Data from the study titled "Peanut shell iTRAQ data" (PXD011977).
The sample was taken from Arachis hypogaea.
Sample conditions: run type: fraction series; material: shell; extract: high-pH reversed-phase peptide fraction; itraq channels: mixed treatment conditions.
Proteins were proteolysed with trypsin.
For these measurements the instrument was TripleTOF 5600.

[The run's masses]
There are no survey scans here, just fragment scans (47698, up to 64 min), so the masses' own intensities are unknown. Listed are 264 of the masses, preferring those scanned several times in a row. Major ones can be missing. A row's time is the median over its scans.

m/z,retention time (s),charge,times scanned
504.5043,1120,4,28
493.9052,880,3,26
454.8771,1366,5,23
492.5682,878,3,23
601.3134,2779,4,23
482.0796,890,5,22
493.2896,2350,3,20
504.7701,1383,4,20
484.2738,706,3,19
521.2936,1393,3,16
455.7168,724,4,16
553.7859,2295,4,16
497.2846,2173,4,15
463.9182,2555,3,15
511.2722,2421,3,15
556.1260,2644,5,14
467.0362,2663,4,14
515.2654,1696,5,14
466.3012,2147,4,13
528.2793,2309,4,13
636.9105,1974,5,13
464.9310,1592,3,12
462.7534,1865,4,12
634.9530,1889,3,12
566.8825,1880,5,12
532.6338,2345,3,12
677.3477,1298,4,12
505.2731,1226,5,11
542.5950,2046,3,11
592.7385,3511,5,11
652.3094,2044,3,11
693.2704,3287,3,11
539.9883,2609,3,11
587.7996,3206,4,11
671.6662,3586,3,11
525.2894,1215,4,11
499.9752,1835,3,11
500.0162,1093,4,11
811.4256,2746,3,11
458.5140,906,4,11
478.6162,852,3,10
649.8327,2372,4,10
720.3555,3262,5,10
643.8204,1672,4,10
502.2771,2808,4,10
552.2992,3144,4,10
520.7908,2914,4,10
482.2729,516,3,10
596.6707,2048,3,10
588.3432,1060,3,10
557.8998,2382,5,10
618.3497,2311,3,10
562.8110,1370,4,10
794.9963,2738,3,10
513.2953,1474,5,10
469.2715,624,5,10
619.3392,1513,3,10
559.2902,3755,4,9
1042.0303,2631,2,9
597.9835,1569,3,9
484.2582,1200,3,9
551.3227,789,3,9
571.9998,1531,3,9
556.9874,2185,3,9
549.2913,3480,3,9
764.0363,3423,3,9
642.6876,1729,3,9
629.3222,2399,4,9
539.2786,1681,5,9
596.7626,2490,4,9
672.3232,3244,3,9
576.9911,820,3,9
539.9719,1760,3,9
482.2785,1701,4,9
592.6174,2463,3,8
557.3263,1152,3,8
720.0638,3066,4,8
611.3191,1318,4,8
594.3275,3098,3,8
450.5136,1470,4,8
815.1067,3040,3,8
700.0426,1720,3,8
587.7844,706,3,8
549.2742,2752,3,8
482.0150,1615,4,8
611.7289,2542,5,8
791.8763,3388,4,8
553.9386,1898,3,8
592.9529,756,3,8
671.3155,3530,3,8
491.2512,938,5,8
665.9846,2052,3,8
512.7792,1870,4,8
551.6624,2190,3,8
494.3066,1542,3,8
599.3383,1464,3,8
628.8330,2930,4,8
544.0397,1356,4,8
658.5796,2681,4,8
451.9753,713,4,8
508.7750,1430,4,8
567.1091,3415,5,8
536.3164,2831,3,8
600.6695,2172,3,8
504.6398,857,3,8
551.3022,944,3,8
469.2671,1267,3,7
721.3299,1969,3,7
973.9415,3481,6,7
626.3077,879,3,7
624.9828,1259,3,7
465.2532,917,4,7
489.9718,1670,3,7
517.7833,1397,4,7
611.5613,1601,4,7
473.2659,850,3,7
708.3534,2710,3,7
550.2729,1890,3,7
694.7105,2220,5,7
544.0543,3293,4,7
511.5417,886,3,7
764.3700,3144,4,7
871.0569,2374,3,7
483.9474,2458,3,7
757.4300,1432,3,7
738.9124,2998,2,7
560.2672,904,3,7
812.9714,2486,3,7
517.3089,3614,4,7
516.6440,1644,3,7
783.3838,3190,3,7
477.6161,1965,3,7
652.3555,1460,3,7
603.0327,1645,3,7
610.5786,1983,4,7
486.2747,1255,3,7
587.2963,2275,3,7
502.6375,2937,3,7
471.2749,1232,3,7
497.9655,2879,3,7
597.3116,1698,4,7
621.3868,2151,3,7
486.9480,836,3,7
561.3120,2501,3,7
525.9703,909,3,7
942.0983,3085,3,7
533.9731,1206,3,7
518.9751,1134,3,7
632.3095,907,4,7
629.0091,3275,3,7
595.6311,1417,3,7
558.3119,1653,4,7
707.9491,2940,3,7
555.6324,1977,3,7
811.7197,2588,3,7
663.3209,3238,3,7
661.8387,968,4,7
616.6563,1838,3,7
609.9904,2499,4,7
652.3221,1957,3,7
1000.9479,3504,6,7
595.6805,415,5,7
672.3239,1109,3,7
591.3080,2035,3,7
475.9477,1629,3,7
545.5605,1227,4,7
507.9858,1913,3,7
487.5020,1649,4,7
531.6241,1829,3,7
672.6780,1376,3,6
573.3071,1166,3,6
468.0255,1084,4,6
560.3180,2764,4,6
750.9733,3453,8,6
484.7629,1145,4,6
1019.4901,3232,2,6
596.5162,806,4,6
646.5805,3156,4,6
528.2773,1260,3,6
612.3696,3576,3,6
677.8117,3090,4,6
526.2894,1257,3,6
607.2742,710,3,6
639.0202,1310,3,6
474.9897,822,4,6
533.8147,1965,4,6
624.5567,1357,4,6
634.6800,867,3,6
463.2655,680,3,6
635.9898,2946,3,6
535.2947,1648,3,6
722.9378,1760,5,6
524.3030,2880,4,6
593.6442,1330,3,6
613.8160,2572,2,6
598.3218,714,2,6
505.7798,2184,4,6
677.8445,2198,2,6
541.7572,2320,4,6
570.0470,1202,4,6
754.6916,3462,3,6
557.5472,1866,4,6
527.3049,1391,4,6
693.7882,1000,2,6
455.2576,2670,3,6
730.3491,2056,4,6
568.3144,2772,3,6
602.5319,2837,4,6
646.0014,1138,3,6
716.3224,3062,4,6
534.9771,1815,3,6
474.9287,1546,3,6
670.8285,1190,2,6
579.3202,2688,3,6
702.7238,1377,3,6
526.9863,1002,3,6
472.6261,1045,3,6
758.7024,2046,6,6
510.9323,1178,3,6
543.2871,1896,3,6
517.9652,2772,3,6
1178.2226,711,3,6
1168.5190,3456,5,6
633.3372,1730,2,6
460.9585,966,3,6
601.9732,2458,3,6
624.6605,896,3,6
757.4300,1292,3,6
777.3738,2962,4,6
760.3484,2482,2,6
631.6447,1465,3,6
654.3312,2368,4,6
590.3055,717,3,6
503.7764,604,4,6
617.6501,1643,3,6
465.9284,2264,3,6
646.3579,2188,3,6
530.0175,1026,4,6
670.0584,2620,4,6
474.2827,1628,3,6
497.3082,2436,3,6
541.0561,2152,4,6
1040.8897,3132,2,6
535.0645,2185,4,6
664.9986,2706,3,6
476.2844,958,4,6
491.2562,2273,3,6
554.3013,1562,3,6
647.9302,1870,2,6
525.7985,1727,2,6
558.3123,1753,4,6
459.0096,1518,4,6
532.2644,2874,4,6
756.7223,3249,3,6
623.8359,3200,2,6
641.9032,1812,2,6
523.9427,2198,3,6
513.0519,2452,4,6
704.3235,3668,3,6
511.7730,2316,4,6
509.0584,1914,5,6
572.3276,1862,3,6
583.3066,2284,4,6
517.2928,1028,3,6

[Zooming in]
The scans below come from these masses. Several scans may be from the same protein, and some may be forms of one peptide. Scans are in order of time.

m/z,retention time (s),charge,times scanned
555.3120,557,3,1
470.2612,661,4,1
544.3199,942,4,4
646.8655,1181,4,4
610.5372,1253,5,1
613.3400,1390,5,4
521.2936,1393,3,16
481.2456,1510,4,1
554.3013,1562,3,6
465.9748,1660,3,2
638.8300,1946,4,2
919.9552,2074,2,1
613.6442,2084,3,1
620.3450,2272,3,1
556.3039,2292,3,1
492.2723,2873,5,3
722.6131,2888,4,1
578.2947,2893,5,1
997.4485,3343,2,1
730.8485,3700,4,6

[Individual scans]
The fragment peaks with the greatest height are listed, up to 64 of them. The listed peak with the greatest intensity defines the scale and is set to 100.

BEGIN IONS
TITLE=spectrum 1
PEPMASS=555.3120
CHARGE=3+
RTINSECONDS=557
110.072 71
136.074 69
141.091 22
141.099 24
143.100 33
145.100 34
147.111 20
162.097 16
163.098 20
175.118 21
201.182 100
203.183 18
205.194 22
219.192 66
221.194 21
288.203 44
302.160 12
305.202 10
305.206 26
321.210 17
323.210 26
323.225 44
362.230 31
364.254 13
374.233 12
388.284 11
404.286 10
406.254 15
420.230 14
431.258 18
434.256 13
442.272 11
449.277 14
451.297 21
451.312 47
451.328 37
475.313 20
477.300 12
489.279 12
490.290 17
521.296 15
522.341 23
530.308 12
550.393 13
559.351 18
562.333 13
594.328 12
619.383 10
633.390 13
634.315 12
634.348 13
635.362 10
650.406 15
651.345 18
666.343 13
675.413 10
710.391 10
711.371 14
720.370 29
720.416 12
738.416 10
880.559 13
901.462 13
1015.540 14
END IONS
Explained peaks: 136.074 [imm(Y)] | 305.206 [cleaved tag] | 406.254 [b1+] | 420.230 [y9+++] | 451.312 [y1+] | 489.279 [b2-H2O+] | 522.341 [y2+] | 594.328 [b3+] | 633.390 [y3-NH3+] | 650.406 [y3+] | 651.345 [b4+] | 710.391 [a5+] | 720.370 [b5-H2O+] | 738.416 [b5+] | 901.462 [b6+]
Proposed peptides:
  (itraq8)-TTSGSYLQAK(itraq8) - secure

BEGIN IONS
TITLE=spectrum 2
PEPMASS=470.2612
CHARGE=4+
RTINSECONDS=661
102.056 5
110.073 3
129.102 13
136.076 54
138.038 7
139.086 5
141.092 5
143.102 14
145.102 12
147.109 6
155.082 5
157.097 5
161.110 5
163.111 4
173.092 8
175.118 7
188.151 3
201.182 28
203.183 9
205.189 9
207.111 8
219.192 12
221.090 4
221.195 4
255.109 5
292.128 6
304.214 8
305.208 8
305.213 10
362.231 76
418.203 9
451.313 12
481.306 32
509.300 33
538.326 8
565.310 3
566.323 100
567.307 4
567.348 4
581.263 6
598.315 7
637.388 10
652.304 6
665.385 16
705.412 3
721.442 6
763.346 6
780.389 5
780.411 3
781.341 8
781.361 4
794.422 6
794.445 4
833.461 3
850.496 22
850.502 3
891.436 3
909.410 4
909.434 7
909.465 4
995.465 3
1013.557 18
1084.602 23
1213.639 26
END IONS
Explained peaks: 102.056 [imm(E)] | 129.102 [internal GV-CO] | 136.076 [imm(Y)] | 157.097 [internal GV] | 221.090 [internal YG] | 292.128 [internal AYG] | 304.214 [y2++] | 305.213 [cleaved tag] | 362.231 [b1+] | 451.313 [y1+] | 481.306 [a2+] | 509.300 [b2+] | 538.326 [a3+] | 566.323 [b3+] | 598.315 [y8-H2O++] | 637.388 [a4+] | 665.385 [b4+] | 705.412 [y3-NH3+] | 794.445 [b5+] | 833.461 [y5-NH3+] | 850.502 [y5+] | 1013.557 [y6+] | 1084.602 [y7+] | 1213.639 [y8+]
Proposed peptides:
  (itraq8)-GFGVEAYGADRK(itraq8) - secure

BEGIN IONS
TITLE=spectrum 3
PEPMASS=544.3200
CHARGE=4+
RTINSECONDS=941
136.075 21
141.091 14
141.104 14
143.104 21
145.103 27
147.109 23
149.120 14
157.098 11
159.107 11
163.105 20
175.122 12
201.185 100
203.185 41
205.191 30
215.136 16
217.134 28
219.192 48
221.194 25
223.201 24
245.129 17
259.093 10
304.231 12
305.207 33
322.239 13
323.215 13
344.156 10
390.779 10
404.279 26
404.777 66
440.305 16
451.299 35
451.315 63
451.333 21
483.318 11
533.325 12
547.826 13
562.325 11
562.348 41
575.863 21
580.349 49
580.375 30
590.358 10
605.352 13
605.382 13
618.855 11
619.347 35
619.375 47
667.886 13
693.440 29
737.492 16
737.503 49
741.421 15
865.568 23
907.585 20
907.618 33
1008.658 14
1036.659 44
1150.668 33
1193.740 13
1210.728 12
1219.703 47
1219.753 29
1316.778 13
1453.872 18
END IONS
Explained peaks: 305.207 [cleaved tag] | 404.777 [b2++] | 451.315 [y1+] | 562.348 [y2-H2O+] | 575.863 [b5++] | 580.349 [y2+] | 619.375 [b6++] | 667.886 [b7++] | 693.440 [y3+] | 737.503 [b1+] | 741.421 [b8++] | 907.618 [b3+] | 1008.658 [a4+] | 1036.659 [b4+] | 1150.668 [b5+] | 1219.703 [b6-H2O+] | 1316.778 [b7-H2O+]
Proposed peptides:
  (itraq8)-K(itraq8)AVENSPFLEK(itraq8) - secure

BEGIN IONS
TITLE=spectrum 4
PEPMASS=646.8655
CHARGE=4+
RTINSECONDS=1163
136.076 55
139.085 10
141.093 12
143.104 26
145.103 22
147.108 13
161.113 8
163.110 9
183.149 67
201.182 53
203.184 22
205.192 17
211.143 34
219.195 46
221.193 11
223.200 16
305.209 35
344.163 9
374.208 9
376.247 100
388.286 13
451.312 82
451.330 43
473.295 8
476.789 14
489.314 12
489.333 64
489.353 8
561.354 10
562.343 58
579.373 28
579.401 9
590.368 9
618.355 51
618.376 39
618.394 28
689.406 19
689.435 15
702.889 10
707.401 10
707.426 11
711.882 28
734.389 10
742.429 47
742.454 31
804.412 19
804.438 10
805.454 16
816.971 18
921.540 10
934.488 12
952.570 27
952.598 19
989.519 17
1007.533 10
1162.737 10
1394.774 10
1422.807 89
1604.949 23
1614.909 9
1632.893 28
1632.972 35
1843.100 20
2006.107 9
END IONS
Explained peaks: 136.076 [imm(Y)] | 183.149 [internal PL-CO] | 211.143 [internal PL] | 305.209 [cleaved tag] | 374.208 [internal PLY] | 376.247 [b1+] | 451.312 [y1+] | 476.789 [y5++] | 489.333 [b2+] | 562.343 [y2-NH3+] | 579.373 [y2+] | 590.368 [a3+] | 618.376 [b3+] | 689.406 [b4+] | 702.889 [b8-H2O++] | 711.882 [b8++] | 734.389 [internal N(deam)EGK(itraq8)] | 742.429 [y3+] | 804.438 [b5+] | 816.971 [b10++] | 952.570 [y5+] | 1162.737 [y7+] | 1422.807 [b8+] | 1604.949 [a10+] | 1614.909 [b10-H2O+] | 1632.972 [b10+] | 1843.100 [b12+] | 2006.107 [b13+]
Proposed peptides:
  (itraq8)-AIEAN(deam)EGK(itraq8)PLPLYQK(itraq8) - secure

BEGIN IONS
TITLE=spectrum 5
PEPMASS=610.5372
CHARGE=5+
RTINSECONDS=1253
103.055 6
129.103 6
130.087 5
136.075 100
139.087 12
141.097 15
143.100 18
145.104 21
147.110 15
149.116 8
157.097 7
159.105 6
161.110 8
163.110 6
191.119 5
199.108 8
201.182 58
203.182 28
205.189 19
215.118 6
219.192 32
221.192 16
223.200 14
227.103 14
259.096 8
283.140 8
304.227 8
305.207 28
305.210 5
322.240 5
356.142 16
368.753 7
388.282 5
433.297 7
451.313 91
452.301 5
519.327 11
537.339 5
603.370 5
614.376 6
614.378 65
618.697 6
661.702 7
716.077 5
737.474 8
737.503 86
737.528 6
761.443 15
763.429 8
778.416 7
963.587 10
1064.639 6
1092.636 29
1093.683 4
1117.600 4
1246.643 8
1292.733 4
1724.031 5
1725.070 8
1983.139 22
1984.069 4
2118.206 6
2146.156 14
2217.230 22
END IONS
Explained peaks: 136.075 [imm(Y)] | 199.108 [internal PE-CO] | 227.103 [internal PE] | 305.210 [cleaved tag] | 356.142 [internal PEE] | 433.297 [y1-H2O+] | 451.313 [y1+] | 603.370 [b5++] | 614.378 [y2+] | 618.697 [b8+++] | 661.702 [b9+++] | 716.077 [b10+++] | 737.503 [b1+] | 761.443 [y3+] | 763.429 [b12+++] | 778.416 [internal SK(itraq8)EE] | 963.587 [b3+] | 1064.639 [b10-H2O++] | 1092.636 [b4+] | 1292.733 [b6+] | 1725.070 [b7+] | 1983.139 [b9+] | 2118.206 [a10+] | 2146.156 [b10+] | 2217.230 [b11+]
Proposed peptides:
  (itraq8)-K(itraq8)PEEISK(itraq8)EEYAAFYK(itraq8) - secure

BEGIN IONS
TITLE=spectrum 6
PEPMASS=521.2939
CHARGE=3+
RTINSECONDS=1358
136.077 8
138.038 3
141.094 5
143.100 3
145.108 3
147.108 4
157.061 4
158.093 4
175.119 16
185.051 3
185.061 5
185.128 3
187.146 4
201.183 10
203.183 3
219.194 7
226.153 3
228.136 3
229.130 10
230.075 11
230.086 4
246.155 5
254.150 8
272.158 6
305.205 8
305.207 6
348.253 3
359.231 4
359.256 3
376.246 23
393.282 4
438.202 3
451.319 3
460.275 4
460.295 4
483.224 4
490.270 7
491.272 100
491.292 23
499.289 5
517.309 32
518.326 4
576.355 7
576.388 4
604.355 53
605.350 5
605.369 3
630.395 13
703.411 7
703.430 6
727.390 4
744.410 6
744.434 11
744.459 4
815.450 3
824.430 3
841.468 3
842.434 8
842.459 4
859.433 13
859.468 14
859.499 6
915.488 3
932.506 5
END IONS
Explained peaks: 158.093 [y1-NH3+] | 175.119 [y1+] | 185.128 [internal IA] | 228.136 [internal NL] | 229.130 [y2-NH3+] | 230.075 [internal N(deam)N] | 246.155 [y2+] | 254.150 [internal LGT-H2O] | 272.158 [internal LGT] | 305.207 [cleaved tag] | 348.253 [a1+] | 359.231 [y3+] | 376.246 [b1+] | 460.295 [y4+] | 491.272 [b2+] | 499.289 [y5-H2O+] | 517.309 [y5+] | 576.355 [a3+] | 604.355 [b3+] | 605.350 [b3+ isotope] | 605.369 [b3+ isotope] | 630.395 [y6+] | 703.430 [b4+] | 727.390 [y7-NH3+] | 744.434 [y7+] | 841.468 [y8-H2O+] | 842.434 [y8-NH3+] | 859.468 [y8+] | 915.488 [b6-NH3+] | 932.506 [b6+]
Proposed peptides:
  (itraq8)-ADLVN(deam)NLGTIAR - probable
  (itraq8)-ADLVNN(deam)LGTIAR - outside chance

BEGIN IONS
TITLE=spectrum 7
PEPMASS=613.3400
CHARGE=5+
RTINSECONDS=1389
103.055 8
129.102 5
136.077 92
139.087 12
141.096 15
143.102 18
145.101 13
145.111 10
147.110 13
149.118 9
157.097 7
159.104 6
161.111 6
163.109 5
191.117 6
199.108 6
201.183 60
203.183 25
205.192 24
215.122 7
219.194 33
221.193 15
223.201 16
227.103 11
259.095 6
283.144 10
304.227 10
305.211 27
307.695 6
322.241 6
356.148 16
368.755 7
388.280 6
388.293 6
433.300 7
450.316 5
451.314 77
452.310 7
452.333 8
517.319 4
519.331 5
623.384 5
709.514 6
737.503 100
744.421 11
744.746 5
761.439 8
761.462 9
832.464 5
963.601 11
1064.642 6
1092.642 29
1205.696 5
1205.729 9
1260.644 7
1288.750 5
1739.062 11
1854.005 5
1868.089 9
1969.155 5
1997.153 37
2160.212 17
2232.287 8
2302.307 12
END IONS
Explained peaks: 136.077 [imm(Y)] | 199.108 [internal PE-CO] | 227.103 [internal PE] | 305.211 [cleaved tag] | 307.695 [y2++] | 356.148 [internal PEE] | 433.300 [y1-H2O+] | 451.314 [y1+] | 452.310 [y1+ isotope] | 623.384 [b8+++] | 709.514 [a1+] | 737.503 [b1+] | 744.421 [b11+++] | 744.746 [b11+++ isotope] | 761.439 [y3+] | 832.464 [y4+] | 963.601 [b3+] | 1064.642 [a4+] | 1092.642 [b4+] | 1205.729 [b5+] | 1288.750 [b6-H2O+] | 1739.062 [b7+] | 1868.089 [b8+] | 1969.155 [a9+] | 1997.153 [b9+] | 2160.212 [b10+] | 2302.307 [b12+]
Proposed peptides:
  (itraq8)-K(itraq8)PEEITK(itraq8)EEYAAFYK(itraq8) - secure

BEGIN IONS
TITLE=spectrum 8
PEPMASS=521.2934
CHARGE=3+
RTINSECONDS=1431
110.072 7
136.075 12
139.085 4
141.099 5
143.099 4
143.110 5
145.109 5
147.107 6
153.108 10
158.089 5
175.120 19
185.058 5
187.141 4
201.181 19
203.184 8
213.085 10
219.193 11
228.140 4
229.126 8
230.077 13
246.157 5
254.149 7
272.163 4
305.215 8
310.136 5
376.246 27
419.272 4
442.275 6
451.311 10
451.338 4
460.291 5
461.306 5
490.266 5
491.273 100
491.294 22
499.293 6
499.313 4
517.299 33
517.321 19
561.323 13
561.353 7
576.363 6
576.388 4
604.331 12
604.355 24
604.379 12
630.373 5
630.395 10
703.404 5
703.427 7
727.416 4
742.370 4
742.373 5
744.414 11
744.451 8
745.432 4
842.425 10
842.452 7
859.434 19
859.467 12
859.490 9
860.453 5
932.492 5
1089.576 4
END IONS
The same precursor as scan 6. The peaks in common include that scan's b6+, y1+, y2+, y4+, y5+, y6+, y7+ and y8+.
Explained peaks: 158.089 [y1-NH3+] | 175.120 [y1+] | 229.126 [y2-NH3+] | 230.077 [internal N(deam)N] | 246.157 [y2+] | 254.149 [internal LGT-H2O] | 272.163 [internal LGT] | 305.215 [cleaved tag] | 376.246 [b1+] | 442.275 [y4-H2O+] | 460.291 [y4+] | 491.273 [b2+] | 499.293 [y5-H2O+] | 517.299 [y5+] | 576.363 [a3+] | 604.355 [b3+] | 630.395 [y6+] | 703.427 [b4+] | 727.416 [y7-NH3+] | 744.451 [y7+] | 842.425 [y8-NH3+] | 859.467 [y8+] | 932.492 [b6+]
Proposed peptides:
  (itraq8)-ADLVN(deam)NLGTIAR - uncertain
  (itraq8)-ADLVNN(deam)LGTIAR - outside chance

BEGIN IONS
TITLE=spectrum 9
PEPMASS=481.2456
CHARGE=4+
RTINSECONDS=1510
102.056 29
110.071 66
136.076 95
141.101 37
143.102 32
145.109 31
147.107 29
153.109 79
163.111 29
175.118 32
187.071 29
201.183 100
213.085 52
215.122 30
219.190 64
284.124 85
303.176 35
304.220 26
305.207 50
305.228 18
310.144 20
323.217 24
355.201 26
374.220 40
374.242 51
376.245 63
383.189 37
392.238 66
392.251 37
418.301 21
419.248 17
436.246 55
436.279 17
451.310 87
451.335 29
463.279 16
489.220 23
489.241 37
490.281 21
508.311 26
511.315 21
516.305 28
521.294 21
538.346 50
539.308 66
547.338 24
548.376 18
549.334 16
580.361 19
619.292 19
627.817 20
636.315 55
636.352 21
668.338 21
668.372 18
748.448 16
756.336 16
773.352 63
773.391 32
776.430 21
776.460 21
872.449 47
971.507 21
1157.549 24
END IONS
Explained peaks: 102.056 [imm(E)] | 110.071 [imm(H)] | 175.118 [y1+] | 284.124 [internal PDA] | 303.176 [y2+] | 305.207 [cleaved tag] | 310.144 [y5-NH3++] | 383.189 [internal PDAV] | 392.238 [b1+] | 489.241 [y4+] | 511.315 [a2+] | 521.294 [b2-H2O+] | 539.308 [b2+] | 619.292 [y5-NH3+] | 627.817 [y11++] | 636.315 [y5+] | 668.372 [b3+] | 756.336 [y6-NH3+] | 773.352 [y6+] | 872.449 [y7+] | 971.507 [y8+] | 1157.549 [y10+]
Proposed peptides:
  (itraq8)-SFEPDAVVHFGEQR - secure

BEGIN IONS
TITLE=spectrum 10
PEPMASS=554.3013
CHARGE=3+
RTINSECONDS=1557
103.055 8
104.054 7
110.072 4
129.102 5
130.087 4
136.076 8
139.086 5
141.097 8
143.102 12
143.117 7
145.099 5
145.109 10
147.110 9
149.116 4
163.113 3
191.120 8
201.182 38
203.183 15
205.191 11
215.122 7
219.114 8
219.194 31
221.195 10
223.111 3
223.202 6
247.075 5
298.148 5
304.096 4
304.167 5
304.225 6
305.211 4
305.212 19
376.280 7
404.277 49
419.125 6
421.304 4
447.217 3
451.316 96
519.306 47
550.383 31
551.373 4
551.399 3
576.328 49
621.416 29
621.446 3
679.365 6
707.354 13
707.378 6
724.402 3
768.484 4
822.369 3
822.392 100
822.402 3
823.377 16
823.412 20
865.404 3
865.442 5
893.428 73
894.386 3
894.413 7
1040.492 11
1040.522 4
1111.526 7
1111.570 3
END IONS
Explained peaks: 104.054 [imm(M)] | 191.120 [internal AF-CO] | 219.114 [internal AF] | 247.075 [internal MD] | 304.096 [internal DGM] | 305.211 [cleaved tag] | 376.280 [a1+] | 404.277 [b1+] | 419.125 [internal DGMD] | 451.316 [y1+] | 519.306 [b2+] | 550.383 [y2+] | 576.328 [b3+] | 621.416 [y3+] | 679.365 [a4+] | 707.378 [b4+] | 768.484 [y4+] | 822.392 [b5+] | 865.442 [a6+] | 893.428 [b6+] | 1040.492 [b7+] | 1111.526 [b8+]
Proposed peptides:
  (itraq8)-VDGMDAFAVK(itraq8) - secure

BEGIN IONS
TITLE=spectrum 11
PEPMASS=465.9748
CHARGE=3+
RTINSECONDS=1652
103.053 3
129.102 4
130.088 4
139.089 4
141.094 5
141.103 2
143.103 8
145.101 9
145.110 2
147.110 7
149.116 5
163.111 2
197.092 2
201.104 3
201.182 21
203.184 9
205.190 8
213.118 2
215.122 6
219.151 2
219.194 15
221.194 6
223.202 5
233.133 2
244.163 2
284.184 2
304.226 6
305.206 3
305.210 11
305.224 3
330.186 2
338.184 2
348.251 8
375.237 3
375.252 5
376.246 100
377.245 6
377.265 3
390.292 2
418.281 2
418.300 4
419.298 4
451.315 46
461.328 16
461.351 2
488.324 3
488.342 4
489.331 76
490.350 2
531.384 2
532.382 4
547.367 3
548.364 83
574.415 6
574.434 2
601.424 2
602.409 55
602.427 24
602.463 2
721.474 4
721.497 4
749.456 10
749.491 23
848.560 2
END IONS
Explained peaks: 305.210 [cleaved tag] | 348.251 [a1+] | 376.246 [b1+] | 377.245 [b1+ isotope] | 451.315 [y1+] | 461.328 [a2+] | 489.331 [b2+] | 548.364 [y2+] | 574.415 [a3+] | 602.409 [b3+] | 721.497 [a4+] | 749.491 [b4+] | 848.560 [b5+]
Proposed peptides:
  (itraq8)-AILFVPK(itraq8) - secure

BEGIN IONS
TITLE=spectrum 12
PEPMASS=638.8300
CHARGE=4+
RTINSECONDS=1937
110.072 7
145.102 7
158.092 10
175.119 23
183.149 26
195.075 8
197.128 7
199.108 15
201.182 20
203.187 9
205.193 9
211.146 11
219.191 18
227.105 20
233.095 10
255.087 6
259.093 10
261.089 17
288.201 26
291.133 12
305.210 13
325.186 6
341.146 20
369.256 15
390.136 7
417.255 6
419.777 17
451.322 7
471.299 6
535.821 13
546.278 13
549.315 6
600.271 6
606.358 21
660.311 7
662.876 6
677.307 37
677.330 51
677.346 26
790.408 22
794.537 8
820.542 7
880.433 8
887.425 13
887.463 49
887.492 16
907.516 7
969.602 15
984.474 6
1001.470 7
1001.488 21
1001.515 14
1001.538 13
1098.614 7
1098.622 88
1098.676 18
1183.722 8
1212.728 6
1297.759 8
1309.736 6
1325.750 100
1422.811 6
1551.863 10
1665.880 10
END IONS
Explained peaks: 158.092 [y1-NH3+] | 175.119 [y1+] | 183.149 [internal PI-CO] | 199.108 [internal PE-CO] | 211.146 [internal PI] | 227.105 [internal PE] | 233.095 [internal TM] | 259.093 [internal EE] | 261.089 [internal ME] | 288.201 [y2+] | 305.210 [cleaved tag] | 325.186 [internal INP] | 341.146 [internal NPE] | 369.256 [b1++] | 390.136 [internal MEE] | 417.255 [y3+] | 419.777 [b2++] | 546.278 [y4+] | 600.271 [internal PIMEE] | 606.358 [b5++] | 660.311 [y5-NH3+] | 677.330 [y5+] | 790.408 [y6+] | 820.542 [b2-H2O+] | 887.463 [y7+] | 969.602 [b3+] | 984.474 [y8-NH3+] | 1001.515 [y8+] | 1098.622 [b4+] | 1297.759 [a6+] | 1325.750 [b6+] | 1422.811 [b7+] | 1551.863 [b8+] | 1665.880 [b9+]
Proposed peptides:
  (itraq8)-K(itraq8)TMEINPENPIMEELR - secure

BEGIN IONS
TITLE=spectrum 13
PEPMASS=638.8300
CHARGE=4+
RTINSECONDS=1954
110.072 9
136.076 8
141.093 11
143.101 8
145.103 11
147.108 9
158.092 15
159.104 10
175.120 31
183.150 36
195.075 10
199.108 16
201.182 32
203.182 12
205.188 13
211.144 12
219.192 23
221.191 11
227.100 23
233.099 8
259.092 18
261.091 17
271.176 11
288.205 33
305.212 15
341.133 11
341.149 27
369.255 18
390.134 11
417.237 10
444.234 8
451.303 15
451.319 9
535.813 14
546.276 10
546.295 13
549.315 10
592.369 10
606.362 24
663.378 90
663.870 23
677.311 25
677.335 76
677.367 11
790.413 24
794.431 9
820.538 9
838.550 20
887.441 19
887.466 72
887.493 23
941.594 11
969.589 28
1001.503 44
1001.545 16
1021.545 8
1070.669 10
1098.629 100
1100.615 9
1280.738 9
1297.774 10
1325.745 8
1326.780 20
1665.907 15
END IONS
Same precursor as scan 12 and at about the same time. The peaks in common include that scan's b6+, b9+, y1+, y2+, y5+, y6+, y7+ and y8+.
Explained peaks: 158.092 [y1-NH3+] | 175.120 [y1+] | 183.150 [internal PI-CO] | 199.108 [internal PE-CO] | 211.144 [internal PI] | 227.100 [internal PE] | 259.092 [internal EE] | 261.091 [internal ME] | 271.176 [y2-NH3+] | 288.205 [y2+] | 305.212 [cleaved tag] | 341.149 [internal NPE] | 369.255 [b1++] | 390.134 [internal MEE] | 417.237 [y3+] | 444.234 [y7++] | 546.295 [y4+] | 606.362 [b5++] | 663.378 [b6++] | 663.870 [b6++ isotope] | 677.335 [y5+] | 790.413 [y6+] | 820.538 [b2-H2O+] | 838.550 [b2+] | 887.466 [y7+] | 941.594 [a3+] | 969.589 [b3+] | 1001.503 [y8+] | 1098.629 [b4+] | 1297.774 [a6+] | 1325.745 [b6+] | 1665.907 [b9+]
Proposed peptides:
  (itraq8)-K(itraq8)TMEINPENPIMEELR - secure

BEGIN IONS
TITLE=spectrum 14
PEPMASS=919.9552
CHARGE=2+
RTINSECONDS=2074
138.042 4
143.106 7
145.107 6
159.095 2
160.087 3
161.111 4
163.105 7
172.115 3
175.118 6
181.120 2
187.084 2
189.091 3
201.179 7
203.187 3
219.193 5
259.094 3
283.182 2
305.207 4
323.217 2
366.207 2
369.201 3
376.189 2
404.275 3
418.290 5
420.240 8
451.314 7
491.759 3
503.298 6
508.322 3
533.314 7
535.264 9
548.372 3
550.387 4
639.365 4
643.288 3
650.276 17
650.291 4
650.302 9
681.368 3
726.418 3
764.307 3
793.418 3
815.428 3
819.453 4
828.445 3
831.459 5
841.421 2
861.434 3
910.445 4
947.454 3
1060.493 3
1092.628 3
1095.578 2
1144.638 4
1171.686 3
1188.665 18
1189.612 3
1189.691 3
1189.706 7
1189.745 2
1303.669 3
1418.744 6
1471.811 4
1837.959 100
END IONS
Explained peaks: 175.118 [y1+] | 305.207 [cleaved tag] | 420.240 [b1+] | 503.298 [y5+] | 535.264 [b2+] | 650.291 [b3+] | 726.418 [y7-H2O+] | 947.454 [b6+] | 1188.665 [y11+] | 1303.669 [y12+] | 1418.744 [y13+] | 1837.959 [precursor+]
Proposed peptides:
  (itraq8)-DDDPTVFQLTIGGR isolated at M+1 - probable

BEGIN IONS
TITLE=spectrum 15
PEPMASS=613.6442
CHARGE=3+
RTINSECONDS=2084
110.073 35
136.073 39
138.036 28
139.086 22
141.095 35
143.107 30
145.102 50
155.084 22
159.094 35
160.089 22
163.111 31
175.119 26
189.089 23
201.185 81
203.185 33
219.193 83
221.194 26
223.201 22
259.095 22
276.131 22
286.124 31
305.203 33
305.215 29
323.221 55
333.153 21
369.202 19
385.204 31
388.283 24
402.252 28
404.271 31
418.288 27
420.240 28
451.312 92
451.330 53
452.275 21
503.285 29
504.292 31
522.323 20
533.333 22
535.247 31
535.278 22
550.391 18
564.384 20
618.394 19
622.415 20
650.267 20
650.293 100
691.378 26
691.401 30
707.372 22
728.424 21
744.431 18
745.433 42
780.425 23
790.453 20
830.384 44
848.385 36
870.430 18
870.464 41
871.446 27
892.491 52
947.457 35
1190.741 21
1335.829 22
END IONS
Explained peaks: 175.119 [y1+] | 305.215 [cleaved tag] | 385.204 [y4-NH3+] | 402.252 [y4+] | 420.240 [b1+] | 503.285 [y5+] | 535.278 [b2+] | 650.293 [b3+] | 745.433 [y7+] | 830.384 [b5-H2O+] | 848.385 [b5+] | 892.491 [y8+] | 947.457 [b6+]
Proposed peptides:
  (itraq8)-DDDPTVFQ(deam)LTIGGR - probable
  (itraq8)-DDDPTVFQLTIGGR isolated at M+1 - outside chance

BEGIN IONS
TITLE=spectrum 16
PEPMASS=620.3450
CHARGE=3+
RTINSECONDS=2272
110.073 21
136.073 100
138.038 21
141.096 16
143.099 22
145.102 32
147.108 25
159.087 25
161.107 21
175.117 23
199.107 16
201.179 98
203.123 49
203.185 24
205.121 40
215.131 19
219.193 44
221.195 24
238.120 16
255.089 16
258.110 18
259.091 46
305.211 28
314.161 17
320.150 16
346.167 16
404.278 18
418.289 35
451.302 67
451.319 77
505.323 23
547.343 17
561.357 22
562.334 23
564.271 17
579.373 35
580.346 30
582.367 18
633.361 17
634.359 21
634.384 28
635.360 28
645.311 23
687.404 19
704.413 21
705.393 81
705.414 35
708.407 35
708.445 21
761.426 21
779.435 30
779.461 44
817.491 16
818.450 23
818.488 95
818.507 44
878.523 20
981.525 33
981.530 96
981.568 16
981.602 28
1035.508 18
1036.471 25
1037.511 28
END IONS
Explained peaks: 136.073 [imm(Y)] | 305.211 [cleaved tag] | 418.289 [b1+] | 451.319 [y1+] | 505.323 [b2+] | 561.357 [y2-H2O+] | 562.334 [y2-NH3+] | 579.373 [y2+] | 634.384 [b3+] | 687.404 [b4-H2O+] | 705.414 [b4+] | 708.407 [y3+] | 761.426 [y4-H2O+] | 779.461 [y4+] | 818.488 [b5+] | 878.523 [y5+] | 981.568 [b6+]
Proposed peptides:
  (itraq8)-LSEALYVAEQK(itraq8) - secure

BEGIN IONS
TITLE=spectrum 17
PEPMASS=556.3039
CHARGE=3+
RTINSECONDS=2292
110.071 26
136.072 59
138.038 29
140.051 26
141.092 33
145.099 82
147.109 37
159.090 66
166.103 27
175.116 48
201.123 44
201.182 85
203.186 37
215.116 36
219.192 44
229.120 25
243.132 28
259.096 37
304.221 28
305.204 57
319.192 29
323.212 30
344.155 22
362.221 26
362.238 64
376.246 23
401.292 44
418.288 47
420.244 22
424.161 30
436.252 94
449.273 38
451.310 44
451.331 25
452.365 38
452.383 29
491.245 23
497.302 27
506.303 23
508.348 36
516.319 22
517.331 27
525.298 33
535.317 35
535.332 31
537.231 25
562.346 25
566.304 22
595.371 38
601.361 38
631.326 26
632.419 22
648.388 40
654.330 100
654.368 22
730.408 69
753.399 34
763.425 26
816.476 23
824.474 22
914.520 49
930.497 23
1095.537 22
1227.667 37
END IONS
Explained peaks: 175.116 [y1+] | 362.238 [b1+] | 401.292 [y3+] | 449.273 [y8-NH3++] | 497.302 [a2+] | 516.319 [y4+] | 525.298 [b2+] | 631.326 [y5+] | 654.330 [b3+] | 730.408 [y6+] | 753.399 [b4+] | 824.474 [b5+] | 914.520 [y8+]
Proposed peptides:
  (itraq8)-GYEVAIVDN(deam)LIR - secure

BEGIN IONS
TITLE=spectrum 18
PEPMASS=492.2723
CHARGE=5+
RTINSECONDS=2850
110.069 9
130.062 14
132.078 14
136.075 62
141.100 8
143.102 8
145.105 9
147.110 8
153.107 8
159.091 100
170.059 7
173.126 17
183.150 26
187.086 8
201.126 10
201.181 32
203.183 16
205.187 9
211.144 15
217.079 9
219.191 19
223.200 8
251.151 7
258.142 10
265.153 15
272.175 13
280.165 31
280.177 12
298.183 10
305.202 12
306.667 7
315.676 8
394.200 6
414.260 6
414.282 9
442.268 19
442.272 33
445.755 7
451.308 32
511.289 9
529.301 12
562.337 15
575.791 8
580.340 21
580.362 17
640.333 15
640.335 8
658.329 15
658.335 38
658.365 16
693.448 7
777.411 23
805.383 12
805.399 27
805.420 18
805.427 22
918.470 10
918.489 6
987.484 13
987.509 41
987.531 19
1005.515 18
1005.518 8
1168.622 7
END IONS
Explained peaks: 110.069 [imm(H)] | 136.075 [imm(Y)] | 159.091 [imm(W)] | 173.126 [internal IS-CO] | 183.150 [internal PI-CO] | 201.126 [internal IS] | 211.144 [internal PI] | 217.079 [internal SE] | 265.153 [b2++] | 394.200 [b4-H2O++] | 414.282 [a1+] | 442.272 [b1+] | 451.308 [y1+] | 511.289 [b2-H2O+] | 529.301 [b2+] | 562.337 [y2-H2O+] | 575.791 [b7-H2O++] | 580.362 [y2+] | 640.335 [b3-H2O+] | 658.335 [b3+] | 693.448 [y3+] | 777.411 [a4+] | 805.420 [b4+] | 918.489 [b5+] | 987.531 [b6-H2O+] | 1005.518 [b6+] | 1168.622 [b7+]
Proposed peptides:
  (itraq8)-HSEFISYPISLWIEK(itraq8) - secure

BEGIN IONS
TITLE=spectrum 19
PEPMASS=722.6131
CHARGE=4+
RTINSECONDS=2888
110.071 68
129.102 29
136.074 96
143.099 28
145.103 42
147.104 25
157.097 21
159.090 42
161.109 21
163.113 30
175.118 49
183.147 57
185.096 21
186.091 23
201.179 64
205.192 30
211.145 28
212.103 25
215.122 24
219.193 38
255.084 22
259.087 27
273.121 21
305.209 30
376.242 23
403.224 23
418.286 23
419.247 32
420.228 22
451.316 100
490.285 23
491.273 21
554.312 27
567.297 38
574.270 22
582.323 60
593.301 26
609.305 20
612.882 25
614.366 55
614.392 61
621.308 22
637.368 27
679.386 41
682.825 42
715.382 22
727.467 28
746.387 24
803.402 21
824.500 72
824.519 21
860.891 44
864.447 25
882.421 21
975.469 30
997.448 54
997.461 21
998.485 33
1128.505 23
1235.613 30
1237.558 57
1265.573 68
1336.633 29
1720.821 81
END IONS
Explained peaks: 110.071 [imm(H)] | 136.074 [imm(Y)] | 305.209 [cleaved tag] | 419.247 [b1+] | 451.316 [y1+] | 554.312 [a2+] | 574.270 [b11+++] | 582.323 [b2+] | 614.392 [y2+] | 682.825 [b8++] | 727.467 [y3+] | 803.402 [b10++] | 824.519 [y4+] | 860.891 [b11++] | 864.447 [b4-H2O+] | 882.421 [b4+] | 997.461 [b5+] | 1128.505 [b6+] | 1237.558 [a7+] | 1265.573 [b7+] | 1720.821 [b11+]
Proposed peptides:
  (itraq8)-NYYHDMHVIQDMLVPLYK(itraq8) - secure

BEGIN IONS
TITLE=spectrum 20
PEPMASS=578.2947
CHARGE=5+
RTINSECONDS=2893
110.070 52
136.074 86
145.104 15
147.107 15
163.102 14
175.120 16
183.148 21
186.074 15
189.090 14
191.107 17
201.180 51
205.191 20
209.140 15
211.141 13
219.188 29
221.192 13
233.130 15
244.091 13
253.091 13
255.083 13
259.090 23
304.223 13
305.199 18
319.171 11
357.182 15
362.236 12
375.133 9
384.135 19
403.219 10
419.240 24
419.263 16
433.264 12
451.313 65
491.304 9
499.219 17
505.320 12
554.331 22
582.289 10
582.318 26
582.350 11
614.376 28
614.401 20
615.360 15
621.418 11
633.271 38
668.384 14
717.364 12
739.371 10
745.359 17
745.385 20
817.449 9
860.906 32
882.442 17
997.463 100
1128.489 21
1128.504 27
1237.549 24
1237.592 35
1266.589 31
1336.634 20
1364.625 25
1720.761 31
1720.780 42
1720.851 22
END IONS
The same neutral mass as scan 19, in a different charge state and at about the same time. The peaks in common include scan 19's b2+, b4+, b5+, b6+, b11++ and y1+.
Explained peaks: 110.070 [imm(H)] | 136.074 [imm(Y)] | 183.148 [internal PL-CO] | 211.141 [internal PL] | 244.091 [internal QD] | 253.091 [internal HD] | 375.133 [internal QDM] | 384.135 [internal HDM] | 419.263 [b1+] | 451.313 [y1+] | 499.219 [b5++] | 554.331 [a2+] | 582.318 [b2+] | 614.376 [y2+] | 633.271 [b7++] | 717.364 [a3+] | 739.371 [b9++] | 745.385 [b3+] | 860.906 [b11++] | 882.442 [b4+] | 997.463 [b5+] | 1128.504 [b6+] | 1336.634 [a8+] | 1364.625 [b8+] | 1720.780 [b11+]
Proposed peptides:
  (itraq8)-NYYHDMHVIQDMLVPLYK(itraq8) - secure

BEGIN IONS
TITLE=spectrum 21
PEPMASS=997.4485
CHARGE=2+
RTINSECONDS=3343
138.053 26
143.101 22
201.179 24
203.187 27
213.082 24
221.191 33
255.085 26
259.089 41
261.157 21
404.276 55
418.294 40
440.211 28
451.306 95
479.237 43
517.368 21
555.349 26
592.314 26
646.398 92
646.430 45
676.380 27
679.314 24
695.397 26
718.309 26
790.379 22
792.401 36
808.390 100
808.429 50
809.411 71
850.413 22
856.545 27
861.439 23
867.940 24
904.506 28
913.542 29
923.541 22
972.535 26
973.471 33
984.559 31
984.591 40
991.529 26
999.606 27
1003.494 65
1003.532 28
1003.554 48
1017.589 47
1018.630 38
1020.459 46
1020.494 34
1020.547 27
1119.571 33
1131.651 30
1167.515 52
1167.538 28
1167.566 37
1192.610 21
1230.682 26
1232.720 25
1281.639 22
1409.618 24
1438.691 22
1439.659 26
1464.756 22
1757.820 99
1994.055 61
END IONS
Explained peaks: none made
Proposed peptides: not identified

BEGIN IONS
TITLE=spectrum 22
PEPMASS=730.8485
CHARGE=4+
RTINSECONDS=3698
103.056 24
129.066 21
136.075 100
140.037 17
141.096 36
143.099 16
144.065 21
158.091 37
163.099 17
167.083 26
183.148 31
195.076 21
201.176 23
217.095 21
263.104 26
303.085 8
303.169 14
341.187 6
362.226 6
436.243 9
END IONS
Explained peaks: none made
Proposed peptides: unidentified

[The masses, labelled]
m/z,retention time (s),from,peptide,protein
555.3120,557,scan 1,(itraq8)-TTSGSYLQAK(itraq8),Uncharacterized protein (A0A445CE79)
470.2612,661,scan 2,(itraq8)-GFGVEAYGADRK(itraq8),Pyruvate dehydrogenase E1 component subunit alpha (A0A444ZV61)
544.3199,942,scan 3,(itraq8)-K(itraq8)AVENSPFLEK(itraq8),Histidine kinase/HSP90-like ATPase domain-containing protein (A0A445C2X2)
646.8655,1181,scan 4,(itraq8)-AIEAN(deam)EGK(itraq8)PLPLYQK(itraq8),Mitochondrial dicarboxylate/tricarboxylate transporter DTC (A0A444XBQ4)
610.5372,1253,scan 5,(itraq8)-K(itraq8)PEEISK(itraq8)EEYAAFYK(itraq8),a variant or close relative of Histidine kinase/HSP90-like ATPase domain-containing protein (A0A445C2X2)
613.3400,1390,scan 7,(itraq8)-K(itraq8)PEEITK(itraq8)EEYAAFYK(itraq8),Histidine kinase/HSP90-like ATPase domain-containing protein (A0A445C2X2)
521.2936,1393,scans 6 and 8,(itraq8)-ADLVN(deam)NLGTIAR (site uncertain),Histidine kinase/HSP90-like ATPase domain-containing protein (A0A445C2X2)
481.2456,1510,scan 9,(itraq8)-SFEPDAVVHFGEQR,SQD1
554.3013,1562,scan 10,(itraq8)-VDGMDAFAVK(itraq8),Pyruvate dehydrogenase E1 component subunit alpha (A0A444ZV61)
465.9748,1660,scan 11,(itraq8)-AILFVPK(itraq8),Histidine kinase/HSP90-like ATPase domain-containing protein (A0A445C2X2)
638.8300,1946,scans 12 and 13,(itraq8)-K(itraq8)TMEINPENPIMEELR,Histidine kinase/HSP90-like ATPase domain-containing protein (A0A445C2X2)
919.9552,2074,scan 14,(itraq8)-DDDPTVFQLTIGGR isolated at M+1,Uncharacterized protein (A0A445CE79)
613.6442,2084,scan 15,(itraq8)-DDDPTVFQ(deam)LTIGGR,Uncharacterized protein (A0A445CE79)
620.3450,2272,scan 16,(itraq8)-LSEALYVAEQK(itraq8),SKI-interacting protein SKIP SNW domain-containing protein (A0A444YZQ5)
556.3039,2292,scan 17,(itraq8)-GYEVAIVDN(deam)LIR,SQD1
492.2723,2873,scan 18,(itraq8)-HSEFISYPISLWIEK(itraq8),Histidine kinase/HSP90-like ATPase domain-containing protein (A0A445C2X2)
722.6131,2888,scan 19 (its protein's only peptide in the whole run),(itraq8)-NYYHDMHVIQDMLVPLYK(itraq8),Delta(24)-sterol reductase (A0A445A7Z2) (rests on one peptide)
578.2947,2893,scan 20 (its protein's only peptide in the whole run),(itraq8)-NYYHDMHVIQDMLVPLYK(itraq8),Delta(24)-sterol reductase (A0A445A7Z2) (rests on one peptide)
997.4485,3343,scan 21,unassigned,-
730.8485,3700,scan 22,unassigned,-

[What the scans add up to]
- Scans 1, 14 and 15: 2 peptides of Uncharacterized protein (Ahy_A07g035610, A0A445CE79). These scans cover residues 159-168 and 185-198 of its 505 residues.
- Scans 2 and 10: 2 peptides of Pyruvate dehydrogenase E1 component subunit alpha (Ahy_A03g011010, A0A444ZV61). These scans cover residues 258-267 and 375-386 of its 393 residues.
- Scans 3, 5, 6, 7, 8, 11, 12, 13 and 18: 7 peptides of Histidine kinase/HSP90-like ATPase domain-containing protein (Ahy_A07g031110, A0A445C2X2) or of its close relatives.
- Scans 9 and 17: 2 peptides of UDP-sulfoquinovose synthase (SQD1, H9L6X4). These scans cover residues 107-118 and 170-183 of its 476 residues.